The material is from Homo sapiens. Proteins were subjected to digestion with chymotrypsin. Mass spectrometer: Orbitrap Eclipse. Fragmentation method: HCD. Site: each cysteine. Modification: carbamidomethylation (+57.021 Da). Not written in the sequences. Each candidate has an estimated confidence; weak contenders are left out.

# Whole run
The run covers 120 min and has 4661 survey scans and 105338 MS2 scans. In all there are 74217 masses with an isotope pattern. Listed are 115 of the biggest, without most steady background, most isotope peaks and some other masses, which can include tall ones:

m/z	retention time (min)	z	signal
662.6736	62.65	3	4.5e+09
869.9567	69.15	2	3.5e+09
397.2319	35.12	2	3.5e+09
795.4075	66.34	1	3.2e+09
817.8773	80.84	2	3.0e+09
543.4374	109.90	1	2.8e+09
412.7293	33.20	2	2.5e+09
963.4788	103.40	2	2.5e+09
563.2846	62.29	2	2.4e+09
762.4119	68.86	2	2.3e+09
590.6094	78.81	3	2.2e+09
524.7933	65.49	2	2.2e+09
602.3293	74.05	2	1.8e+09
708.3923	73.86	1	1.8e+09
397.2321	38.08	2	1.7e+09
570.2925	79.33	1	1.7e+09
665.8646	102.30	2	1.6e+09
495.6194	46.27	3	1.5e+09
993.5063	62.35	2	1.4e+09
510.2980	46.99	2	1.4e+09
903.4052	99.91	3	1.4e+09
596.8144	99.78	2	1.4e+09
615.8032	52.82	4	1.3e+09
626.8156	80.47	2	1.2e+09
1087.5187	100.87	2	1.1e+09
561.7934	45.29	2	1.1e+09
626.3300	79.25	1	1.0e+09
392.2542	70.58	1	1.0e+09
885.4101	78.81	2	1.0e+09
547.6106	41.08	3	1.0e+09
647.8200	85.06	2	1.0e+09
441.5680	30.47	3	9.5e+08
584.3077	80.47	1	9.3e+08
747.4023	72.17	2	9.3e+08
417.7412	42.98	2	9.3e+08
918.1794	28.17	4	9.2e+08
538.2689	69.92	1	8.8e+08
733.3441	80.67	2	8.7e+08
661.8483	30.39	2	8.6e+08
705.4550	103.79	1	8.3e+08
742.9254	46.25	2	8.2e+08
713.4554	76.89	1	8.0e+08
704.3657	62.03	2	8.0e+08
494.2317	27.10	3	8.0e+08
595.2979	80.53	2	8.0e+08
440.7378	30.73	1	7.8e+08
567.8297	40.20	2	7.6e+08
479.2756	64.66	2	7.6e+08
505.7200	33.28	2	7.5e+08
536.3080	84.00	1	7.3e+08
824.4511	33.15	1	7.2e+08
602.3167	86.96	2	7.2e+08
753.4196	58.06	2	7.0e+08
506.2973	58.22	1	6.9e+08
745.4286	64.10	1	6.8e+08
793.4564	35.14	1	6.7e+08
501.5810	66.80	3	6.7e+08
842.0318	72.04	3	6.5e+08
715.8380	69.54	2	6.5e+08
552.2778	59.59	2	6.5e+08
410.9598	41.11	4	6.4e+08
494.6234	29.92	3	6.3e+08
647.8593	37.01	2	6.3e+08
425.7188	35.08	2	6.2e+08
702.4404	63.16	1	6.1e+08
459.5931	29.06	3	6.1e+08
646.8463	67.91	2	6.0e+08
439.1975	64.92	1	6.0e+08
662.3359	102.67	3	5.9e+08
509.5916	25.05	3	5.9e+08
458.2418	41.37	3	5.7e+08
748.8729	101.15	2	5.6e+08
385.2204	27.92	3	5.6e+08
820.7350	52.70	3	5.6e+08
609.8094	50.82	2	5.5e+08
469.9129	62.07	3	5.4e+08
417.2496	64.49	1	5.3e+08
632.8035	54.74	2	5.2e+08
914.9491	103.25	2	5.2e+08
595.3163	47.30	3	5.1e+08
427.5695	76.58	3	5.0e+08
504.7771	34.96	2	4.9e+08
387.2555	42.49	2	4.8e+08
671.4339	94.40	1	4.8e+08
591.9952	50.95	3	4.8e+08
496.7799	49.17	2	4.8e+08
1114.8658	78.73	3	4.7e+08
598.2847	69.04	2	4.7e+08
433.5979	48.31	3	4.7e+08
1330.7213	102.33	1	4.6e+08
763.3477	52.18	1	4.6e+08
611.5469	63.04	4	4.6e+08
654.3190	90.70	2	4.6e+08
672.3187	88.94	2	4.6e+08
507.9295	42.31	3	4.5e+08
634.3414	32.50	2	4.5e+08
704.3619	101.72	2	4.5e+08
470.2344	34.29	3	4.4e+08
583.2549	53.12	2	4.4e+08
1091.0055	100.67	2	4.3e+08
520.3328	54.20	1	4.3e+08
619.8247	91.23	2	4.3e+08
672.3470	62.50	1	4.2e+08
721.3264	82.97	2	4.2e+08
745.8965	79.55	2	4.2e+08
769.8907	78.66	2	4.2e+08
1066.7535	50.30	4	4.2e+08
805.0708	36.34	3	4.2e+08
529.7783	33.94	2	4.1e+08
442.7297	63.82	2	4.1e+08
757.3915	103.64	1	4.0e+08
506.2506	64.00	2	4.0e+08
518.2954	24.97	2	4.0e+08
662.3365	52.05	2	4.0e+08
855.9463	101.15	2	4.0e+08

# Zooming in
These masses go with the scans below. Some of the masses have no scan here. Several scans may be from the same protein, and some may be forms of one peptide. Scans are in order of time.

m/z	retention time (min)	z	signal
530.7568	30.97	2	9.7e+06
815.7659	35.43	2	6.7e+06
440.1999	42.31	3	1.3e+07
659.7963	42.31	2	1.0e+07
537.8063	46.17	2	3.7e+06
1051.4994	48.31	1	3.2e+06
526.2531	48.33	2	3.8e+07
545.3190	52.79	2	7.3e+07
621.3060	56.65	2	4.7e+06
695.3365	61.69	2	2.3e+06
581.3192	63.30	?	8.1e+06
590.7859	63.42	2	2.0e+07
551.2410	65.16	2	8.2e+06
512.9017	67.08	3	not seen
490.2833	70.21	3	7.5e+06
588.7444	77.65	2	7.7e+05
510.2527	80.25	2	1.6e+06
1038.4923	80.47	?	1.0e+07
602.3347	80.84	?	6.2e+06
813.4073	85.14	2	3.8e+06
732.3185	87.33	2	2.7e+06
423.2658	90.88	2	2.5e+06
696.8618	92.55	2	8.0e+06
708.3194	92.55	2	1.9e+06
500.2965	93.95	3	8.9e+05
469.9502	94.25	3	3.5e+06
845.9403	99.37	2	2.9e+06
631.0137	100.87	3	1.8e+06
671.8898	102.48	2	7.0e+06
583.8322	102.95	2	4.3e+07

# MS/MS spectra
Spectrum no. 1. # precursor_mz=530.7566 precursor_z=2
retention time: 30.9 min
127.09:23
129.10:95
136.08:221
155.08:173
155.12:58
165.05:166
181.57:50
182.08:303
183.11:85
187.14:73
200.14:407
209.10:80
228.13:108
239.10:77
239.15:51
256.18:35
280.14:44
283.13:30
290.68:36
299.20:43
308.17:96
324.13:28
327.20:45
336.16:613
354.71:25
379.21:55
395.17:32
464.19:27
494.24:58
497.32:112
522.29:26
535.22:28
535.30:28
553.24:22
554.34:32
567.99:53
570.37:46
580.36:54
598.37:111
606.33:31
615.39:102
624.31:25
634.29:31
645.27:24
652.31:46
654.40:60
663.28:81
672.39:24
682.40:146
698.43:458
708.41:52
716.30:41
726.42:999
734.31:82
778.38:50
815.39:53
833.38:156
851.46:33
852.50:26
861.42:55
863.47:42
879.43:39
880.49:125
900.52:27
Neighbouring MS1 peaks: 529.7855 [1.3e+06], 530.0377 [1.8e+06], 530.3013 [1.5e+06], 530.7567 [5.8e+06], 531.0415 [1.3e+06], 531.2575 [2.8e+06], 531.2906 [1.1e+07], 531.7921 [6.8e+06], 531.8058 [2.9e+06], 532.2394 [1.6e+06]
Marked peaks:
- 182.08: y1 +Y
- 283.13: y2 +T
- 663.28: y6
- 734.31: y7 +A
- 833.38: y8 +V
- 228.13: b2 +NL
- 327.20: b3 +V
- 535.30: b5 +AH
- 778.38: b8 +ADG
- 879.43: b9 +T
- 645.27: y6-H2O
- 716.30: y7-H2O
- 861.42: b9-H2O
- 200.14: a2
- 280.14: internal-AHA
- 308.17: internal-VAH
- 324.13: internal-HAD
- 379.21: internal-VAHA
- 395.17: internal-AHAD
- 136.08: Imm-Y
Ranked matches:
- NLVAHADGTY (99%)

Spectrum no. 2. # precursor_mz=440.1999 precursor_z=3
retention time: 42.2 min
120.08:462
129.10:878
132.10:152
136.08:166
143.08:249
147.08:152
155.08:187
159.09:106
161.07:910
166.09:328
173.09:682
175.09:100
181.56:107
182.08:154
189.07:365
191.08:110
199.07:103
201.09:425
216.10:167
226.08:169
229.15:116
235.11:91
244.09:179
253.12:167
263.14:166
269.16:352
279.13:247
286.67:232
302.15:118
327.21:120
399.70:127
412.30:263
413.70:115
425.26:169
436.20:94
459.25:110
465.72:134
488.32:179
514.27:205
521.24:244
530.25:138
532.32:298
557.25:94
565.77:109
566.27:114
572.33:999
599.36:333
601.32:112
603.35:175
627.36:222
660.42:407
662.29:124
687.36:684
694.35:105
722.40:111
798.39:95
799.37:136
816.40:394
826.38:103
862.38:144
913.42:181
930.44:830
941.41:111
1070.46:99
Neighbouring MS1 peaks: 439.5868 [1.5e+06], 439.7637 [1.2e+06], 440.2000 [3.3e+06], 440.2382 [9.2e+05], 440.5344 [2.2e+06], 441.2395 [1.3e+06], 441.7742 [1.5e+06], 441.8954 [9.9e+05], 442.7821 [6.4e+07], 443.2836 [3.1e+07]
Marked peaks:
- 132.10: y1 +L
- 269.16: y2 +H
- 425.26: y3 +R
- 572.33: y4 +F
- 286.67: y4^2+
- 687.36: y5 +D
- 816.40: y6 +E
- 930.44: y7 +N
- 465.72: y7^2+
- 530.25: y8^2+ +E
- 565.77: y9^2+ +A
- 189.07: b2 +GM
- 798.39: y6-H2O
- 799.37: y6-NH3
- 399.70: y6-H2O^2+
- 913.42: y7-NH3
- 521.24: y8-H2O^2+
- 557.25: y9-NH3^2+
- 161.07: a2
- 173.09: internal-AE-CO
- 201.09: internal-AE
- 216.10: internal-EN-CO
- 226.08: internal-EN-H2O
- 244.09: internal-EN
- 120.08: Imm-F
- 566.27: y9^2+ M+1
Ranked matches:
- GMAENEDFRHL (99%)

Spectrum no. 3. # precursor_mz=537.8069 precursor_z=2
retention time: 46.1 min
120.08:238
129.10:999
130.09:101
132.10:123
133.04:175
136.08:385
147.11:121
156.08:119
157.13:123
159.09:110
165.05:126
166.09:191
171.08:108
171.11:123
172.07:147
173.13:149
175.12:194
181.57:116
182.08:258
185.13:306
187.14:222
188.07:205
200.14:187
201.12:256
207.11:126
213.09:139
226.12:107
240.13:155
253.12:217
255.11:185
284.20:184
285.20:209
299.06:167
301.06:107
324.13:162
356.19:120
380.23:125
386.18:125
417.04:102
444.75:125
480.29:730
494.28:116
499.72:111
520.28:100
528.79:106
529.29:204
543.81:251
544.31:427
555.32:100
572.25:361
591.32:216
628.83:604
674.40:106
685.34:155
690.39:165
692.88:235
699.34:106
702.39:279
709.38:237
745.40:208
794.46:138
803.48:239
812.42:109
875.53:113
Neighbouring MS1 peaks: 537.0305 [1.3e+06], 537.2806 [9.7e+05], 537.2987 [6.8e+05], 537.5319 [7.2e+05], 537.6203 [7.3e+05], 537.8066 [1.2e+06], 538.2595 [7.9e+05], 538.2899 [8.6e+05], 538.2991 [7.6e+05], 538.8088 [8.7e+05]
Marked peaks:
- 175.12: y1 +R
- 520.28: y4 +FPT
- 591.32: y5 +A
- 690.39: y6 +V
- 803.48: y7 +L
- 480.29: y8^2+ +R
- 555.32: b5
- 702.39: b6 +F
- 356.19: y3-NH3
- 255.11: b2-NH3
- 674.40: a6
- 529.29: prec-NH3^2+
- 284.20: internal-LVA
- 120.08: Imm-F
Ranked matches:
- DRLVAFPTR (99%)

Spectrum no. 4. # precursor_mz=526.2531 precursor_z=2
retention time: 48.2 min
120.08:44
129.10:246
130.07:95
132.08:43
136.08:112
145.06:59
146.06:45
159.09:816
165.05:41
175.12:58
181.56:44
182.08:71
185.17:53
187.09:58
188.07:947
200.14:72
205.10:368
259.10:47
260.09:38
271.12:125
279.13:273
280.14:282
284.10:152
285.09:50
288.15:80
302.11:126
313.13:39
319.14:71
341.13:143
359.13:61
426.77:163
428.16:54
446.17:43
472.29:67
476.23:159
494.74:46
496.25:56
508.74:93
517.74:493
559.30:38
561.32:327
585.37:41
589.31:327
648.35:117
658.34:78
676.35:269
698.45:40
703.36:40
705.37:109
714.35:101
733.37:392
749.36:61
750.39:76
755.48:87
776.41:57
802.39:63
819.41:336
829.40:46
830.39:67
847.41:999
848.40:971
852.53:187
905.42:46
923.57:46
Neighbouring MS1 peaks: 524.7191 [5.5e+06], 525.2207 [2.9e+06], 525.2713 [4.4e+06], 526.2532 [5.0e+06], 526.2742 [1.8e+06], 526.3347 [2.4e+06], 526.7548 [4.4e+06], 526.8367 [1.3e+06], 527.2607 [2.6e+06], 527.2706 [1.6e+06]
Marked peaks:
- 205.10: y1 +W
- 319.14: y2 +N
- 288.15: b2 +MR
- 476.23: b4 +TS
- 589.31: b5 +I
- 676.35: b6 +S
- 733.37: b7 +G
- 847.41: b8 +N
- 187.09: y1-H2O
- 302.11: y2-NH3
- 359.13: y3-NH3
- 446.17: y4-NH3
- 271.12: b2-NH3
- 658.34: b6-H2O
- 829.40: b8-H2O
- 830.39: b8-NH3
- 561.32: a5
- 648.35: a6
- 705.37: a7
- 819.41: a8
- 517.74: prec-NH3^2+
- 145.06: internal-SG
- 259.10: internal-SGN
- 159.09: Imm-W
Ranked matches:
- MRTSISGNW (99%)

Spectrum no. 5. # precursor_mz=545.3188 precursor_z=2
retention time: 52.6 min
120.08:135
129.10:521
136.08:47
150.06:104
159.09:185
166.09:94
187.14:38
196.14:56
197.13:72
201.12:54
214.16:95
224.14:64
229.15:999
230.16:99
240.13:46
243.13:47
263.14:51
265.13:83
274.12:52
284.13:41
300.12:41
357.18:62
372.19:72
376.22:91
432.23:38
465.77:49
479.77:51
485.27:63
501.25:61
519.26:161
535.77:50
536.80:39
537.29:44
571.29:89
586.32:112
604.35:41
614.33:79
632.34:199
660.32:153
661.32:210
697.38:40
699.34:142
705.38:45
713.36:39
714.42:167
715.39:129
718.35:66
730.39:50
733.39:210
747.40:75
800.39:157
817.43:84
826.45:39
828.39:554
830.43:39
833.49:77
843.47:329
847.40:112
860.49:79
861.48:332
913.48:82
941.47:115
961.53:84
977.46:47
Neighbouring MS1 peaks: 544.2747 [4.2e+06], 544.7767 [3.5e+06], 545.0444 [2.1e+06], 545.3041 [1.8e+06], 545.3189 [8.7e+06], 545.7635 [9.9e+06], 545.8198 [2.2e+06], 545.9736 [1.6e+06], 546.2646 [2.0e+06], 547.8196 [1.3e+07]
Marked peaks:
- 229.15: y2 +PL
- 376.22: y3 +F
- 747.40: y7
- 860.49: y8 +L
- 961.53: y9 +T
- 586.32: b6
- 714.42: b7 +K
- 861.48: b8 +F
- 479.77: b9^2+ +P
- 697.38: b7-NH3
- 843.47: b8-H2O
- 833.49: a8
- 536.80: prec-NH3^2+
- 357.18: internal-LGGE
- 372.19: internal-GGEK
- 120.08: Imm-F
Ranked matches:
- KTLGGEKFPL (99%)

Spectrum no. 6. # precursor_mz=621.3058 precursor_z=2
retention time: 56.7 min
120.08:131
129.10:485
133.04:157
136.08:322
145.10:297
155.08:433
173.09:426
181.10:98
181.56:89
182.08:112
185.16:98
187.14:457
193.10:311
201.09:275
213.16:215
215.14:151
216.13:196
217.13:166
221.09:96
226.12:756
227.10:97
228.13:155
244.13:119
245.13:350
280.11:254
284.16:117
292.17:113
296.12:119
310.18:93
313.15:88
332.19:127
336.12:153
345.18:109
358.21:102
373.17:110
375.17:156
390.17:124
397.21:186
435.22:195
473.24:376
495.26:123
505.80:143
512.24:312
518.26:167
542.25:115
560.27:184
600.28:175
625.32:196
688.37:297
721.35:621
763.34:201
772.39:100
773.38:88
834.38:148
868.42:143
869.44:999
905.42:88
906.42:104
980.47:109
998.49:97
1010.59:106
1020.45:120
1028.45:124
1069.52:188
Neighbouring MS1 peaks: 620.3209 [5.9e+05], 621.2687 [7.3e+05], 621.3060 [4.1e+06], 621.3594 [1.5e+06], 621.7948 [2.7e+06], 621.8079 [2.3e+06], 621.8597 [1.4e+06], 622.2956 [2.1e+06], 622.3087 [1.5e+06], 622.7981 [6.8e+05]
Marked peaks:
- 182.08: y1 +Y
- 310.18: y2 +K
- 397.21: y3 +S
- 512.24: y4 +D
- 625.32: y5 +I
- 772.39: y6 +F
- 869.44: y7 +P
- 435.22: y7^2+
- 998.49: y8 +E
- 1069.52: y9 +A
- 173.09: b2 +AT
- 244.13: b3 +A
- 373.17: b4 +E
- 292.17: y2-H2O
- 980.47: y8-H2O
- 155.08: b2-H2O
- 226.12: b3-H2O
- 145.10: a2
- 216.13: a3
- 345.18: a4
- 201.09: internal-AE
- 217.13: internal-PF-CO
- 227.10: internal-EP
- 245.13: internal-PF
- 358.21: internal-PFI
- 473.24: internal-PFID
- 560.27: internal-PFIDS
- 688.37: internal-PFIDSK
- 120.08: Imm-F
- 136.08: Imm-Y
Ranked matches:
- ATAEPFIDSKY (99%)

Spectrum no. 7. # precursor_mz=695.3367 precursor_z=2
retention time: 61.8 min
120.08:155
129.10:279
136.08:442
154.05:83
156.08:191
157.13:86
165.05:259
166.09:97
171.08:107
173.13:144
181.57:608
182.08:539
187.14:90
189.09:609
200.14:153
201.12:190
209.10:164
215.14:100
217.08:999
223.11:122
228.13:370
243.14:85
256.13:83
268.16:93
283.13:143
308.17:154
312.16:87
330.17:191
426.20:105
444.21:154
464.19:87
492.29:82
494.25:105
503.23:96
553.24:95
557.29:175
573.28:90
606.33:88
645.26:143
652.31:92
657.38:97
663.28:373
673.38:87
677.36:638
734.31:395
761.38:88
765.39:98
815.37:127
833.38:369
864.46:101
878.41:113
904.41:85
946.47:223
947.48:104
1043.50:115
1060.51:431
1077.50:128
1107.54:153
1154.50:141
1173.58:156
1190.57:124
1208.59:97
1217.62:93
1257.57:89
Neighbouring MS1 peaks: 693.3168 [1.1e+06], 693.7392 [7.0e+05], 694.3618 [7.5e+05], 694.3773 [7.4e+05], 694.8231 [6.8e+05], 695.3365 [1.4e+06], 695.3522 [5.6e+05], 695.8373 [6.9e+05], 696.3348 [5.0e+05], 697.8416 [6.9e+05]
Compared with scan 1, this peptide measures about 329.16 Da heavier. Recurring here: scan 1's y1, y2, y6, y7 and y8. Moved by the same mass: that scan's b2 to 557.29 (b5 here), b5 to 864.46 (b8 here), b8 to 1107.54 (b11 here), b9 to 1208.59 (b12 here).
Marked peaks:
- 182.08: y1 +Y
- 283.13: y2 +T
- 663.28: y6
- 734.31: y7 +A
- 833.38: y8 +V
- 946.47: y9 +L
- 1060.51: y10 +N
- 1173.58: y11 +L
- 217.08: b2 +SE
- 330.17: b3 +L
- 444.21: b4 +N
- 557.29: b5 +L
- 864.46: b8 +VAH
- 1107.54: b11 +ADG
- 1208.59: b12 +T
- 645.26: y6-H2O
- 815.37: y8-H2O
- 1043.50: y10-NH3
- 312.16: b3-H2O
- 426.20: b4-H2O
- 1190.57: b12-H2O
- 189.09: a2
- 200.14: internal-LN-CO
- 209.10: internal-AH
- 215.14: internal-EL-CO
- 228.13: internal-LN
- 243.14: internal-EL
- 308.17: internal-VAH
- 136.08: Imm-Y
Ranked matches:
- SELNLVAHADGTY (99%)

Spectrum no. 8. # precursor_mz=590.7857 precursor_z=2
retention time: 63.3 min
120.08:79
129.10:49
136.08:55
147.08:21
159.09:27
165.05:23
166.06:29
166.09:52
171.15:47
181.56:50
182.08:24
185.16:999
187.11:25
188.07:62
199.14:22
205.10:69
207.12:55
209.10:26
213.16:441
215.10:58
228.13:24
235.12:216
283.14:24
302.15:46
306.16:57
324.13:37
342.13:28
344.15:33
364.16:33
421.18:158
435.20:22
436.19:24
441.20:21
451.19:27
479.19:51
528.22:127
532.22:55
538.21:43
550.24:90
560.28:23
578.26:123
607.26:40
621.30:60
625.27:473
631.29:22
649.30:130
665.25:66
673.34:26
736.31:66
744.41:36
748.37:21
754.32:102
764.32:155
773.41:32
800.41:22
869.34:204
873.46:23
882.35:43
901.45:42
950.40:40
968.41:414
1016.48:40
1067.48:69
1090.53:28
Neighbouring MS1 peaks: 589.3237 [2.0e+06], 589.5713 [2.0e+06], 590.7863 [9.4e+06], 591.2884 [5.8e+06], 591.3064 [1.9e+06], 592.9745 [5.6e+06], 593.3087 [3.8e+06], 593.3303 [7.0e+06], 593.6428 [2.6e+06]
Marked peaks:
- 205.10: y1 +W
- 528.22: y4 +HAD
- 625.27: y5 +P
- 754.32: y6 +E
- 869.34: y7 +D
- 968.41: y8 +V
- 1067.48: y9 +V
- 213.16: b2 +LV
- 607.26: y5-H2O
- 736.31: y6-H2O
- 950.40: y8-H2O
- 185.16: a2
- 171.15: internal-VV-CO
- 187.11: internal-VD-CO
- 199.14: internal-VV
- 207.12: internal-PH-CO
- 209.10: internal-HA
- 215.10: internal-VD
- 235.12: internal-PH
- 306.16: internal-PHA
- 324.13: internal-HAD
- 342.13: internal-DEP
- 344.15: internal-VDE
- 364.16: internal-EPH
- 421.18: internal-PHAD
- 435.20: internal-EPHA
- 441.20: internal-VDEP
- 479.19: internal-DEPH
- 159.09: Imm-W
Ranked matches:
- LVVDEPHADW (99%)

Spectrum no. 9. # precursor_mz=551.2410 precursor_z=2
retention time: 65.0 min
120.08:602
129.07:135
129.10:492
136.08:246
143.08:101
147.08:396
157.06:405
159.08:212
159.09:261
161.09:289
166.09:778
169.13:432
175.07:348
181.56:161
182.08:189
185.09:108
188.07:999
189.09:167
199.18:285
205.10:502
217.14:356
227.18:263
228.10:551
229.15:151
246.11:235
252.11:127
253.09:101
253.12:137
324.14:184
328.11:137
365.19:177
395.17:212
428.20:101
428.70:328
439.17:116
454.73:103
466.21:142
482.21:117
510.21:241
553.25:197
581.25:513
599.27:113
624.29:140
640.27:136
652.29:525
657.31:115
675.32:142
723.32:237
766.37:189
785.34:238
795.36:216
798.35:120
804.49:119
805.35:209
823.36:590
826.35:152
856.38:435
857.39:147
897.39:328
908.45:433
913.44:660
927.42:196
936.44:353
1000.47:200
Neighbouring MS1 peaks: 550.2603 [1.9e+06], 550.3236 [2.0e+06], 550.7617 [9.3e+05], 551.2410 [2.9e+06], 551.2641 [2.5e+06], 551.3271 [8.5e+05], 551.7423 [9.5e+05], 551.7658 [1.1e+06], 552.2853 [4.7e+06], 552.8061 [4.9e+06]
Marked peaks:
- 205.10: y1 +W
- 599.27: y4 +HWA
- 785.34: y6 +AD
- 856.38: y7 +A
- 927.42: y8 +A
- 175.07: b2 +SS
- 246.11: b3 +A
- 640.27: b7
- 826.35: b8 +W
- 897.39: b9 +A
- 157.06: b2-H2O
- 228.10: b3-H2O
- 147.08: a2
- 395.17: internal-AADH
- 439.17: internal-DHW
- 510.21: internal-ADHW
- 159.09: Imm-W
Ranked matches:
- SSAAADHWAW (99%)

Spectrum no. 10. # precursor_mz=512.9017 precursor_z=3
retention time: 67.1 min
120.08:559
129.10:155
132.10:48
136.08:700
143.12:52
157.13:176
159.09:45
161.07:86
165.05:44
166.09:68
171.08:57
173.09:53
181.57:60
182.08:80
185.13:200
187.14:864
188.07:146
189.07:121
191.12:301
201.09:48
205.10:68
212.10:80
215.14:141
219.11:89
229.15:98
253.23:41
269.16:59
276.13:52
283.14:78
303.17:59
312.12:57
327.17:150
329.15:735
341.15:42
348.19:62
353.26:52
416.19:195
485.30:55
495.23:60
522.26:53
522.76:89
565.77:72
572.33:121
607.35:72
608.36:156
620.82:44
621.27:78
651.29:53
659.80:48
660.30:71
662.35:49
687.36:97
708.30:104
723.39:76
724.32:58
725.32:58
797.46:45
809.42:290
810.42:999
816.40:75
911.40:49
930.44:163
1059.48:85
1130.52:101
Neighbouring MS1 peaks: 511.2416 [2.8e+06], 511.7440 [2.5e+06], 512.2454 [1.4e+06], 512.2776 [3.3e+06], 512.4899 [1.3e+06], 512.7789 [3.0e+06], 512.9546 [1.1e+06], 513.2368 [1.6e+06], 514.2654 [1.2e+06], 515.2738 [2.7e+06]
Compared with scan 2, this peptide measures about 218.11 Da heavier. Shared peaks include that scan's y1, y2, y4, y5, y6, y7 and y9^2+.
Marked peaks:
- 132.10: y1 +L
- 269.16: y2 +H
- 572.33: y4 +FR
- 687.36: y5 +D
- 816.40: y6 +E
- 930.44: y7 +N
- 1059.48: y8 +E
- 1130.52: y9 +A
- 565.77: y9^2+
- 659.80: y11^2+ +GM
- 219.11: b2 +AF
- 276.13: b3 +G
- 724.32: y12-H2O^2+
- 191.12: a2
- 120.08: Imm-F
- 660.30: y11^2+ M+1
Ranked matches:
- AFGMAENEDFRHL (99%)

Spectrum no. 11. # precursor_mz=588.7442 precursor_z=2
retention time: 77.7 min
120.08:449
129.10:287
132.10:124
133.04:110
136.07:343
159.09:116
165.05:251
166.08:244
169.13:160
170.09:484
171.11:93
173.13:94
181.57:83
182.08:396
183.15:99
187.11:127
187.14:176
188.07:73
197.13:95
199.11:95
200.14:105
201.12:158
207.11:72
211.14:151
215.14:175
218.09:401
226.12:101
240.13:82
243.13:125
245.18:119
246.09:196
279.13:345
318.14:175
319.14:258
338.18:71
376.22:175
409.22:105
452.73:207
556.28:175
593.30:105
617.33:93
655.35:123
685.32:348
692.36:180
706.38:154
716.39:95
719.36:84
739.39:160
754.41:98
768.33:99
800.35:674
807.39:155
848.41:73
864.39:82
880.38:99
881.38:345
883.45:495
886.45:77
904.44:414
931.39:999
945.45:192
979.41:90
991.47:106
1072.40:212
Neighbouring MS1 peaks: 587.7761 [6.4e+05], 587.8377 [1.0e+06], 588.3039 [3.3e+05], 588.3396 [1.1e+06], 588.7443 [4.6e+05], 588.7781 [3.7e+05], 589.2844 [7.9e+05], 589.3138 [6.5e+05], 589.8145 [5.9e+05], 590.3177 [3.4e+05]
Marked peaks:
- 182.08: y1 +Y
- 338.18: y2 +R
- 409.22: y3 +A
- 556.28: y4 +F
- 685.32: y5 +E
- 800.35: y6 +D
- 931.39: y7 +M
- 246.09: b2 +NM
- 218.09: a2
- 120.08: Imm-F
- 136.07: Imm-Y
Ranked matches:
- NMMDEFARY (99%)

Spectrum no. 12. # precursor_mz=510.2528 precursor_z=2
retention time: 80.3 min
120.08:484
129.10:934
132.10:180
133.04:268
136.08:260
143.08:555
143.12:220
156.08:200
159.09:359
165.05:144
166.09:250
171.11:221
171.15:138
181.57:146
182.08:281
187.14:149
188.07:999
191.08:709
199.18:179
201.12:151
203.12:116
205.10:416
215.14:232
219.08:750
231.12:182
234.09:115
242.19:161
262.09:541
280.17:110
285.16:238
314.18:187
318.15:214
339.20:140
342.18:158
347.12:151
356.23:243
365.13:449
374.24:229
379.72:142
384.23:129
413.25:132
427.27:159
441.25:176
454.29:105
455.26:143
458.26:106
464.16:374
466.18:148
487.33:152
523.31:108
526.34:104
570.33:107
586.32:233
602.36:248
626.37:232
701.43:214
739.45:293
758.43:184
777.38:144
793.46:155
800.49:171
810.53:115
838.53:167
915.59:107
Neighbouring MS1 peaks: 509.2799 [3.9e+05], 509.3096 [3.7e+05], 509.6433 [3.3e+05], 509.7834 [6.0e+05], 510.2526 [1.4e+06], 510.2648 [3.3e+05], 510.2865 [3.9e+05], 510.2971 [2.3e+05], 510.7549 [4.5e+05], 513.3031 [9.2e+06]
Marked peaks:
- 205.10: y1 +W
- 365.13: y2 +C
- 466.18: y3 +T
- 171.11: b2 +VA
- 285.16: b4 +GG
- 384.23: b5 +V
- 441.25: b6 +G
- 347.12: y2-H2O
- 143.12: a2
- 356.23: a5
- 413.25: a6
- 133.04: Imm-C(cam)
- 159.09: Imm-W
Ranked matches:
- VAGGVGITCW (90%)

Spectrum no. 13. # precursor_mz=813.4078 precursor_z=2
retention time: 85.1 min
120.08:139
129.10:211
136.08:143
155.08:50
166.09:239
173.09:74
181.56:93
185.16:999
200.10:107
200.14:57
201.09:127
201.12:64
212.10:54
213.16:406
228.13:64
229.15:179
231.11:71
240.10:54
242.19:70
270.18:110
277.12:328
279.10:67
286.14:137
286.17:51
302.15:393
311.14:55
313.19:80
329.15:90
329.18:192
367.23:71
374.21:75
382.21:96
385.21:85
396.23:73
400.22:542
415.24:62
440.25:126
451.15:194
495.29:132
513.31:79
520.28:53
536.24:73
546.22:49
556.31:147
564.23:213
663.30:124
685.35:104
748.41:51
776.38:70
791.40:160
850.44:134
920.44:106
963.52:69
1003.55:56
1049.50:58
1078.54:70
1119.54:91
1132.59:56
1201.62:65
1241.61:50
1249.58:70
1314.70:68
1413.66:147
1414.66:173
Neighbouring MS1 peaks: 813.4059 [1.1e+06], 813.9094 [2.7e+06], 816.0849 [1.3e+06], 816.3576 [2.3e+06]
Marked peaks:
- 166.09: y1 +F
- 850.44: y7
- 963.52: y8 +I
- 1078.54: y9 +D
- 1241.61: y10 +Y
- 1413.66: y12 +GD
- 213.16: b2 +VL
- 270.18: b3 +G
- 385.21: b4 +D
- 663.30: b6 +YD
- 776.38: b7 +I
- 1003.55: b9 +KV
- 1132.59: b10 +E
- 277.12: y2-H2O
- 185.16: a2
- 242.19: a3
- 286.14: internal-LGD
- 311.14: internal-EQA-H2O
- 329.15: internal-EQA
- 451.15: internal-GDYD
- 520.28: internal-YDIK
- 120.08: Imm-F
- 136.08: Imm-Y
- 1414.66: y12 M+1
Ranked matches:
- VLGDYDIKVEQAEF (99%)

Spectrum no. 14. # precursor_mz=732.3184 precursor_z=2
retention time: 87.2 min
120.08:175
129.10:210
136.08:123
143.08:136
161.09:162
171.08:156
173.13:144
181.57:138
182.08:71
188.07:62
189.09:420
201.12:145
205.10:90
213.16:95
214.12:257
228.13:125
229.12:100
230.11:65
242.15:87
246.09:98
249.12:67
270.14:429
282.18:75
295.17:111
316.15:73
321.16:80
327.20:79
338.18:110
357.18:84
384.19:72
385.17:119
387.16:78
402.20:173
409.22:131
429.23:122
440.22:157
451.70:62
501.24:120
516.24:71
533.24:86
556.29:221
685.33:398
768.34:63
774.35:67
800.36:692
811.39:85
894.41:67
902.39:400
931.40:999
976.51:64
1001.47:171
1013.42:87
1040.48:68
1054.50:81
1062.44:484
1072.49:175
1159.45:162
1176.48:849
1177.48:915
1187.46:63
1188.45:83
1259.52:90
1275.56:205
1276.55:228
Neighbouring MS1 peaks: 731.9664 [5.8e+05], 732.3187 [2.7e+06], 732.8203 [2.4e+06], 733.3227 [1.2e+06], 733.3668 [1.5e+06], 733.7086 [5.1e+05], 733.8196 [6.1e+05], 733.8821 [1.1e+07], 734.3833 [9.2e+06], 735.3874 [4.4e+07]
Against scan 11, the neutral mass is about 287.15 Da heavier. The peaks in common include scan 11's y1, y2, y3, y4, y5, y6 and y7. Moved by the same mass: that scan's b2 to 533.24 (b5 here).
Marked peaks:
- 182.08: y1 +Y
- 338.18: y2 +R
- 409.22: y3 +A
- 556.29: y4 +F
- 685.33: y5 +E
- 800.36: y6 +D
- 931.40: y7 +M
- 1062.44: y8 +M
- 1176.48: y9 +N
- 1275.56: y10 +V
- 189.09: b2 +ST
- 402.20: b4 +VN
- 533.24: b5 +M
- 321.16: y2-NH3
- 1159.45: y9-NH3
- 171.08: b2-H2O
- 270.14: b3-H2O
- 384.19: b4-H2O
- 385.17: b4-NH3
- 161.09: a2
- 173.13: internal-TV-CO
- 201.12: internal-TV
- 214.12: internal-VN
- 246.09: internal-NM
- 120.08: Imm-F
- 136.08: Imm-Y
- 1177.48: y9 M+1
- 1276.55: y10 M+1
Ranked matches:
- STVNMMDEFARY (99%)

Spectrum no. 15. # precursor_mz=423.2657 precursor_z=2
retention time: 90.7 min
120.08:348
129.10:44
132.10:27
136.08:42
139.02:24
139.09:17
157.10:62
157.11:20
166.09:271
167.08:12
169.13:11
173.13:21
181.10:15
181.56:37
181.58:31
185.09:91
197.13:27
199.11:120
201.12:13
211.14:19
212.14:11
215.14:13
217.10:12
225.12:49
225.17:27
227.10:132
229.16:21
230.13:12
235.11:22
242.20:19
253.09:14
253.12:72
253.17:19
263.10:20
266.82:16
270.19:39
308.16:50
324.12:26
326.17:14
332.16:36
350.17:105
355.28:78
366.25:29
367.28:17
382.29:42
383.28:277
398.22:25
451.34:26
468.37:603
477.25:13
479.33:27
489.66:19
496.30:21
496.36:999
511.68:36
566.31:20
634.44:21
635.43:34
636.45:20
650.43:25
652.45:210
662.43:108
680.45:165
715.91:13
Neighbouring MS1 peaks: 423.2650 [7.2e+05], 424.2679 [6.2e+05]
Marked peaks:
- 166.09: y1 +F
- 253.12: y2 +S
- 350.17: y3 +P
- 270.19: b2 +RI
- 383.28: b3 +L
- 496.36: b4 +L
- 680.45: b6 +PS
- 235.11: y2-H2O
- 332.16: y3-H2O
- 253.17: b2-NH3
- 366.25: b3-NH3
- 479.33: b4-NH3
- 662.43: b6-H2O
- 242.20: a2
- 355.28: a3
- 468.37: a4
- 652.45: a6
- 157.10: internal-PS-CO
- 167.08: internal-PS-H2O
- 185.09: internal-PS
- 211.14: internal-LP
- 120.08: Imm-F
Ranked matches:
- RILLPSF (98%)

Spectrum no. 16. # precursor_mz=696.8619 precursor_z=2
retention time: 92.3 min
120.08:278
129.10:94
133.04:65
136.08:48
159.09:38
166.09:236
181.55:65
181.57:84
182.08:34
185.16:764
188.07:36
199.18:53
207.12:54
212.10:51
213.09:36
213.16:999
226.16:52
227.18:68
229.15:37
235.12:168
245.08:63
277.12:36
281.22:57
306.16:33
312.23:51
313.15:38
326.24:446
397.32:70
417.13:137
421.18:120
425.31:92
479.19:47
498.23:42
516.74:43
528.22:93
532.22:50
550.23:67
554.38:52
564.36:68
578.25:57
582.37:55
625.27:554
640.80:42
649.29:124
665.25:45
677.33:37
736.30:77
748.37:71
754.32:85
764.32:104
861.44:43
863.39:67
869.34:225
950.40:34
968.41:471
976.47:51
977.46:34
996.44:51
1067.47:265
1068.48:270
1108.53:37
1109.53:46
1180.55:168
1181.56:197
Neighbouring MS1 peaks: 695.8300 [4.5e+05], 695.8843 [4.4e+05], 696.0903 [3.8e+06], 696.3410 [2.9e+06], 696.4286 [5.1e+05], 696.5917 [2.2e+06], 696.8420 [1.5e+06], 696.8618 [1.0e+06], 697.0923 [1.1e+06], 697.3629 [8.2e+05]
Against scan 8, the neutral mass is about 212.15 Da heavier. The peaks in common include that scan's y4, y5, y6, y7, y8 and y9. Moved by the same mass: scan 8's b2 to 425.31 (b4 here).
Marked peaks:
- 528.22: y4
- 625.27: y5 +P
- 754.32: y6 +E
- 869.34: y7 +D
- 968.41: y8 +V
- 1067.47: y9 +V
- 1180.55: y10 +L
- 213.16: b2 +VL
- 326.24: b3 +L
- 425.31: b4 +V
- 736.30: y6-H2O
- 950.40: y8-H2O
- 185.16: a2
- 397.32: a4
- 199.18: internal-LL-CO
- 207.12: internal-PH-CO
- 227.18: internal-LL
- 235.12: internal-PH
- 245.08: internal-DE
- 306.16: internal-PHA
- 312.23: internal-LVV
- 421.18: internal-PHAD
- 479.19: internal-DEPH
- 159.09: Imm-W
- 1068.48: y9 M+1
- 1181.56: y10 M+1
Ranked matches:
- VLLVVDEPHADW (99%)

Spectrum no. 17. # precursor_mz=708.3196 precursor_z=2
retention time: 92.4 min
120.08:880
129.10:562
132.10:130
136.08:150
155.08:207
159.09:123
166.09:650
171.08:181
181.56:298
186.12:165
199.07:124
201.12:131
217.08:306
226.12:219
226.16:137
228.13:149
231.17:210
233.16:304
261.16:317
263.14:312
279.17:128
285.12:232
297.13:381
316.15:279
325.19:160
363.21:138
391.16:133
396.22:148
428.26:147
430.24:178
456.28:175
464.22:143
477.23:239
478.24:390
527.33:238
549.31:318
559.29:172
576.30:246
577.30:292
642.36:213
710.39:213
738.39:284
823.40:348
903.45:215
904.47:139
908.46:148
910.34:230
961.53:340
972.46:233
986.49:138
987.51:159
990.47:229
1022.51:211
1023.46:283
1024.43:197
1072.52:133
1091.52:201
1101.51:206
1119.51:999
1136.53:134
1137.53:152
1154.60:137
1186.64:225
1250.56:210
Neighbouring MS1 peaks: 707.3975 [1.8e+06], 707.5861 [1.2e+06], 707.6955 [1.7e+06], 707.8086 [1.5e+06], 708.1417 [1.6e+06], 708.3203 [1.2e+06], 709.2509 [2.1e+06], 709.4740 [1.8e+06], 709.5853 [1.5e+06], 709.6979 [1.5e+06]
Marked peaks:
- 166.09: y1 +F
- 297.13: y2 +M
- 428.26: b3 +KLW
- 527.33: b4 +V
- 642.36: b5 +D
- 903.45: b7 +TC
- 990.47: b8 +S
- 1119.51: b9 +E
- 1250.56: b10 +M
- 972.46: b8-H2O
- 1101.51: b9-H2O
- 1091.52: a9
- 316.15: internal-VDT
- 120.08: Imm-F
- 159.09: Imm-W
Ranked matches:
- KLWVDTCSEMF (99%)

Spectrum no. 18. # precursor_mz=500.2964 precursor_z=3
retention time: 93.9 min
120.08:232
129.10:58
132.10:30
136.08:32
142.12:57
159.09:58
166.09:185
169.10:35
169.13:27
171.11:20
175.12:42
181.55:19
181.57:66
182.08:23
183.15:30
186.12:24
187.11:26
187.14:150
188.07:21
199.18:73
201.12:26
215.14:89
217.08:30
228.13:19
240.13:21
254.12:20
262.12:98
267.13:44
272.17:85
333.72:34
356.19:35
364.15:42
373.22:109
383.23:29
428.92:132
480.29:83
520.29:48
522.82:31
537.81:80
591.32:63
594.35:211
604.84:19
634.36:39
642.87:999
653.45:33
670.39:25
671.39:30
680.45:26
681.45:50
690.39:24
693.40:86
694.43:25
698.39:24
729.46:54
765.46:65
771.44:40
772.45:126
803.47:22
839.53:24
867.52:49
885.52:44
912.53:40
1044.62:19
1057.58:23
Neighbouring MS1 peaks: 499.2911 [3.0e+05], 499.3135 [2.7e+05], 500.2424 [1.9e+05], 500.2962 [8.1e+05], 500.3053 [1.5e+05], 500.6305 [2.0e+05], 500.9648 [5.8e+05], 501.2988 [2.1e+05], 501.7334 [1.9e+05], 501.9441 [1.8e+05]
Compared with scan 3, this peptide measures about 424.27 Da heavier. Shared peaks include scan 3's y1, y4, y5, y6, y7 and y8^2+.
Marked peaks:
- 175.12: y1 +R
- 373.22: y3 +PT
- 187.11: y3^2+
- 520.29: y4 +F
- 591.32: y5 +A
- 690.39: y6 +V
- 803.47: y7 +L
- 480.29: y8^2+ +R
- 537.81: y9^2+ +D
- 594.35: y10^2+ +L
- 642.87: y11^2+ +P
- 428.92: y11^3+
- 693.40: y12^2+ +T
- 215.14: b2 +IT
- 356.19: y3-NH3
- 1057.58: y9-NH3
- 634.36: y11-NH3^2+
- 187.14: a2
- 171.11: internal-VA
- 694.43: internal-PLDRLV
- 120.08: Imm-F
Ranked matches:
- ITPLDRLVAFPTR (99%)

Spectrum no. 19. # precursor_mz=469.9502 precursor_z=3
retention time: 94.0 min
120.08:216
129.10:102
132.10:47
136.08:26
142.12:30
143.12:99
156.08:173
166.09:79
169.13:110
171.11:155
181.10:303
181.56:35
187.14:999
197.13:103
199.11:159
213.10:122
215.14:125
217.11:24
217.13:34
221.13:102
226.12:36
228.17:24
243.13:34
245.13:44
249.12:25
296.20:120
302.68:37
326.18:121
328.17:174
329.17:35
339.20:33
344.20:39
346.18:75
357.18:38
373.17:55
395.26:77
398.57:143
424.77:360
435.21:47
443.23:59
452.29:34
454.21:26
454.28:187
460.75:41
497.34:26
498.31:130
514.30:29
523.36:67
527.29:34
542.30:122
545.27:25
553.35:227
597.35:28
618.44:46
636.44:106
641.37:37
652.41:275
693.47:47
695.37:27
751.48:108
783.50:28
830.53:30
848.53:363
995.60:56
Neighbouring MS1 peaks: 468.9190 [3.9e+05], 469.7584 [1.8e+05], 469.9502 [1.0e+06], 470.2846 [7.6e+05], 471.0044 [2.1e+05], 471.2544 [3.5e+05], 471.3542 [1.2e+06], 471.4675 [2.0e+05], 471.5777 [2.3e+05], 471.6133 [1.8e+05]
Marked peaks:
- 156.08: y1 +H
- 213.10: y2 +G
- 326.18: y3 +I
- 454.28: y4 +K
- 553.35: y5 +V
- 652.41: y6 +V
- 751.48: y7 +V
- 848.53: y8 +P
- 424.77: y8^2+
- 995.60: y9 +F
- 498.31: y9^2+
- 597.35: y11^2+ +PT
- 398.57: y11^3+
- 215.14: b2 +TL
- 197.13: b2-H2O
- 542.30: b5-H2O
- 187.14: a2
- 143.12: internal-IG-CO
- 171.11: internal-IG
- 181.10: internal-PT-H2O
- 199.11: internal-PT
- 217.13: internal-FP-CO
- 221.13: internal-TF-CO
- 228.17: internal-VK
- 245.13: internal-FP
- 249.12: internal-TF
- 296.20: internal-PVV
- 328.17: internal-PTF-H2O
- 344.20: internal-FPV
- 346.18: internal-PTF
- 395.26: internal-PVVV
- 443.23: internal-PTFP
- 523.36: internal-PVVVK
- 636.44: internal-PVVVKI
- 641.37: internal-PTFPVV
- 120.08: Imm-F
Ranked matches:
- TLPTFPVVVKIGH (99%)

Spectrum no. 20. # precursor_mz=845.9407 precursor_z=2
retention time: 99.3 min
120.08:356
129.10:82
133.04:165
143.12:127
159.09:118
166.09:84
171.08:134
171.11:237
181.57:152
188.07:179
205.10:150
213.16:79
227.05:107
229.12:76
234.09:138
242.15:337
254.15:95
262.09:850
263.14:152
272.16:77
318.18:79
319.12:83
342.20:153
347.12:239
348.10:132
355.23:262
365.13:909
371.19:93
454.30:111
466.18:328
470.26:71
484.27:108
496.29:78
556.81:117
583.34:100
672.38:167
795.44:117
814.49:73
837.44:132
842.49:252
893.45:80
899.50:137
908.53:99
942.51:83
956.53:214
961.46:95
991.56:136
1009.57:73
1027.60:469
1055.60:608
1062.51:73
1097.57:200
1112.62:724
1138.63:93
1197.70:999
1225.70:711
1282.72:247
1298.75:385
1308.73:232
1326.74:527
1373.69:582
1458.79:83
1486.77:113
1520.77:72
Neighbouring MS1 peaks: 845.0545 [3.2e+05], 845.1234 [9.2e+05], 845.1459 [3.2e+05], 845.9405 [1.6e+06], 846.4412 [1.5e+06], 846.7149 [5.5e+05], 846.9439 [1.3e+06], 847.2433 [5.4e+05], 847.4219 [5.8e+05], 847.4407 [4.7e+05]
Compared with scan 12, the neutral mass is about 671.38 Da heavier. Shared peaks include scan 12's b2, y1, y2 and y3. Moved by the same mass: scan 12's b4 to 956.53 (b10 here), b5 to 1055.60 (b11 here), b6 to 1112.62 (b12 here).
Marked peaks:
- 205.10: y1 +W
- 365.13: y2 +C
- 466.18: y3 +T
- 1373.69: y13
- 1520.77: y14 +F
- 171.11: b2 +VA
- 318.18: b3 +F
- 672.38: b6 +PTR
- 842.49: b8 +VA
- 899.50: b9 +G
- 956.53: b10 +G
- 1055.60: b11 +V
- 1112.62: b12 +G
- 556.81: b12^2+
- 1225.70: b13 +I
- 1326.74: b14 +T
- 1486.77: b15 +C
- 347.12: y2-H2O
- 470.26: b10-NH3^2+
- 1308.73: b14-H2O
- 143.12: a2
- 814.49: a8
- 1027.60: a11
- 1197.70: a13
- 1298.75: a14
- 1458.79: a15
- 234.09: internal-TC-CO
- 254.15: internal-GIT-H2O
- 262.09: internal-TC
- 272.16: internal-GIT
- 120.08: Imm-F
- 133.04: Imm-C(cam)
- 159.09: Imm-W
Ranked matches:
- VAFPTRVAGGVGITCW (99%)

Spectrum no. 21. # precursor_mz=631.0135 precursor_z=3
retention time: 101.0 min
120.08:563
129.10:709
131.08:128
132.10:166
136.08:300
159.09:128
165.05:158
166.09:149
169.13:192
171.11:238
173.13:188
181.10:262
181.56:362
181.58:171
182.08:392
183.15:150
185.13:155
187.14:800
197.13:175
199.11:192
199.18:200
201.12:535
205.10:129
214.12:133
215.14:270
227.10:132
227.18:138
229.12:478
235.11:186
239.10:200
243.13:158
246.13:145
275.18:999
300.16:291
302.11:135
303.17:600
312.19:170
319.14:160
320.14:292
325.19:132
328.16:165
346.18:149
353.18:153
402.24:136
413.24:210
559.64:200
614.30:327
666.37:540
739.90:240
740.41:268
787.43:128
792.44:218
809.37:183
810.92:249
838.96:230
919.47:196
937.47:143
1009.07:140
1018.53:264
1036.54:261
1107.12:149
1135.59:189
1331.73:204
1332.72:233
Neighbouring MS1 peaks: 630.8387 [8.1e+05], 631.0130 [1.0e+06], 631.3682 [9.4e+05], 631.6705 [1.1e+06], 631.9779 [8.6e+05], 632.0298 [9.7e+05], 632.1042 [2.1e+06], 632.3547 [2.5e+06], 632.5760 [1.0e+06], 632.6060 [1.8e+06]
Compared with scan 19, the neutral mass is about 483.19 Da heavier. Shared peaks include that scan's b2. Moved by the same mass: scan 19's y3 to 809.37 (y8 here), y4 to 937.47 (y9 here), y5 to 1036.54 (y10 here), y6 to 1135.59 (y11 here), y8 to 1331.73 (y13 here).
Marked peaks:
- 320.14: y6^2+
- 809.37: y8 +IG
- 937.47: y9 +K
- 1036.54: y10 +V
- 1135.59: y11 +V
- 1331.73: y13 +PV
- 666.37: y13^2+
- 739.90: y14^2+ +F
- 838.96: y16^2+ +PT
- 559.64: y16^3+
- 215.14: b2 +TL
- 312.19: b3 +P
- 413.24: b4 +T
- 919.47: y9-H2O
- 1018.53: y10-H2O
- 197.13: b2-H2O
- 187.14: a2
- 346.18: internal-PTF
- 120.08: Imm-F
- 1332.72: y13 M+1
Ranked matches:
- TLPTFPVVVKIGHAHSGM (99%)

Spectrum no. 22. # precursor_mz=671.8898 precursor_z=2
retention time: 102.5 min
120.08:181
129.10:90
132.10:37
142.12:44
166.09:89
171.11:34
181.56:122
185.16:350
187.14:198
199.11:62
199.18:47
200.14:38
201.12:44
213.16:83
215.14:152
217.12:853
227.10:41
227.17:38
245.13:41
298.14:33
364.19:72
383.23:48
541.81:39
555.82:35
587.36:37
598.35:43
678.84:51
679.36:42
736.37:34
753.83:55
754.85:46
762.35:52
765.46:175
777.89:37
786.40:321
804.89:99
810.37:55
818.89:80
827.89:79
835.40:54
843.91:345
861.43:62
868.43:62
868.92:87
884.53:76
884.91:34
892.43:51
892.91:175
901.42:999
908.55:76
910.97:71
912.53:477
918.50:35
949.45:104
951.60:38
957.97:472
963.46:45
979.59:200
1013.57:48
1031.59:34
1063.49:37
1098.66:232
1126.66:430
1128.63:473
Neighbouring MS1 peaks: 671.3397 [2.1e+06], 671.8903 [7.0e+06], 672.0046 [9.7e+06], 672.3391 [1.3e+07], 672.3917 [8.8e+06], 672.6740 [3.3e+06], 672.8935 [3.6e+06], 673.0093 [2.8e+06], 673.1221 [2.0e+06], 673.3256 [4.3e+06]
Against scan 18, this peptide measures about 156.10 Da lighter. Shared peaks include scan 18's b2. Shifted by that mass: that scan's y3 to 217.12 (y2 here), y4 to 364.19 (y3 here).
Marked peaks:
- 217.12: y2 +PT
- 364.19: y3 +F
- 918.50: y8
- 1031.59: y9 +L
- 1128.63: y10 +P
- 215.14: b2 +IT
- 908.55: b8
- 979.59: b9 +A
- 1126.66: b10 +F
- 199.11: y2-H2O
- 1013.57: y9-H2O
- 555.82: y10-H2O^2+
- 187.14: a2
- 951.60: a9
- 1098.66: a10
- 120.08: Imm-F
Ranked matches:
- ITPLDRLVAFPT (99%)

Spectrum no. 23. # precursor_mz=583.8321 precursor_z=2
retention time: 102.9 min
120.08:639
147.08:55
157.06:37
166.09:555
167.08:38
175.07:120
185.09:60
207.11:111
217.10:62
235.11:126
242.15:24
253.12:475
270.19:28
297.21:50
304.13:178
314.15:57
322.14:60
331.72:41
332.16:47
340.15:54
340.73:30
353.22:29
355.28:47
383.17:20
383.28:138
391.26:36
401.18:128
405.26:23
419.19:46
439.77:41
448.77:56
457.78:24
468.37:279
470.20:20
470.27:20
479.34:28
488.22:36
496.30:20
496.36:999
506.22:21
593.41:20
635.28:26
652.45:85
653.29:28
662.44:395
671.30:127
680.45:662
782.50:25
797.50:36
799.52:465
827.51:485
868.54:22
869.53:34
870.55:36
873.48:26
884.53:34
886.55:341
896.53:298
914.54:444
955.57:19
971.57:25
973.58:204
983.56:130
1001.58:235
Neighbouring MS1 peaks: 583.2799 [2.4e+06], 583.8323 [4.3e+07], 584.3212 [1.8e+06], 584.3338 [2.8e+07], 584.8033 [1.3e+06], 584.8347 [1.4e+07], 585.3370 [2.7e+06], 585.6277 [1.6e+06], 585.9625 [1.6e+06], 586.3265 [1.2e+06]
Compared with scan 15, this peptide measures about 321.13 Da heavier. Recurring here: scan 15's b3, b4, b6, y1 and y2. Shifted by that mass: that scan's y3 to 671.30 (y6 here).
Marked peaks:
- 166.09: y1 +F
- 253.12: y2 +S
- 340.15: y3 +S
- 671.30: y6 +PSF
- 383.28: b3 +RIL
- 496.36: b4 +L
- 593.41: b5 +P
- 297.21: b5^2+
- 680.45: b6 +S
- 340.73: b6^2+
- 827.51: b7 +F
- 914.54: b8 +S
- 457.78: b8^2+
- 1001.58: b9 +S
- 235.11: y2-H2O
- 322.14: y3-H2O
- 653.29: y6-H2O
- 479.34: b4-NH3
- 662.44: b6-H2O
- 331.72: b6-H2O^2+
- 405.26: b7-H2O^2+
- 896.53: b8-H2O
- 448.77: b8-H2O^2+
- 983.56: b9-H2O
- 355.28: a3
- 468.37: a4
- 652.45: a6
- 799.52: a7
- 886.55: a8
- 973.58: a9
- 147.08: internal-SS-CO
- 157.06: internal-SS-H2O
- 167.08: internal-PS-H2O
- 175.07: internal-SS
- 185.09: internal-PS
- 314.15: internal-PSF-H2O
- 332.16: internal-PSF
- 419.19: internal-PSFS
- 506.22: internal-PSFSS
- 120.08: Imm-F
Ranked matches:
- RILLPSFSSF (99%)

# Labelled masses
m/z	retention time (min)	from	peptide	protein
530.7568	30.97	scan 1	NLVAHADGTY	SYN2
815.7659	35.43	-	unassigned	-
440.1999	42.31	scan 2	GMAENEDFRHL	SYN2
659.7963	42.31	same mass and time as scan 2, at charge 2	GMAENEDFRHL	SYN2
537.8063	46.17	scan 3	DRLVAFPTR	GET1
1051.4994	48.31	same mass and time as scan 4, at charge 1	MRTSISGNW	SYN2 (or a close relative)
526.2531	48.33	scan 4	MRTSISGNW	SYN2 (or a close relative)
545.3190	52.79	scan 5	KTLGGEKFPL	SYN2
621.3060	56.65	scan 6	ATAEPFIDSKY	SYN2
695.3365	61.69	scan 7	SELNLVAHADGTY	SYN2
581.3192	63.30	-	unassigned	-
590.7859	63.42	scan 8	LVVDEPHADW	SYN2
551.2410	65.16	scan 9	SSAAADHWAW	GET1
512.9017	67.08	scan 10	AFGMAENEDFRHL	SYN2
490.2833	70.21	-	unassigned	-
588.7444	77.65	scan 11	NMMDEFARY	GET1
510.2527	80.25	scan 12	VAGGVGITCW	GET1
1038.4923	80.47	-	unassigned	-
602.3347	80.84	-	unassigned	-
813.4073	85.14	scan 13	VLGDYDIKVEQAEF	SYN2
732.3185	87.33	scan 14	STVNMMDEFARY	GET1
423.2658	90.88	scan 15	RILLPSF	GET1 (or a close relative)
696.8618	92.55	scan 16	VLLVVDEPHADW	SYN2
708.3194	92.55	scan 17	KLWVDTCSEMF	SYN2
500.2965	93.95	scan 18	ITPLDRLVAFPTR	GET1
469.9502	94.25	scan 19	TLPTFPVVVKIGH	SYN2
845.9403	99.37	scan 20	VAFPTRVAGGVGITCW	GET1
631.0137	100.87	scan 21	TLPTFPVVVKIGHAHSGM	SYN2
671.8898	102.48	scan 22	ITPLDRLVAFPT	GET1
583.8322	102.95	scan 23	RILLPSFSSF	GET1

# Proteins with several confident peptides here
- Scans 1, 2, 4, 5, 6, 7, 8, 10, 13, 16, 17, 19 and 21: 13 peptides of Synapsin-2 (SYN2, Q92777). These scans cover residues 115-126, 135-161, 189-201, 237-246, 260-277, 302-312, 327-335 and 354-364 of its 582 residues. 1 of the peptides could also come from a close relative.
- Scans 3, 9, 11, 12, 14, 15, 18, 20, 22 and 23: 10 peptides of Guided entry of tail-anchored proteins factor 1 (GET1, O00258). These scans cover residues 2-11, 25-34, 61-72 and 136-158 of its 174 residues. 1 of the peptides could also come from a close relative.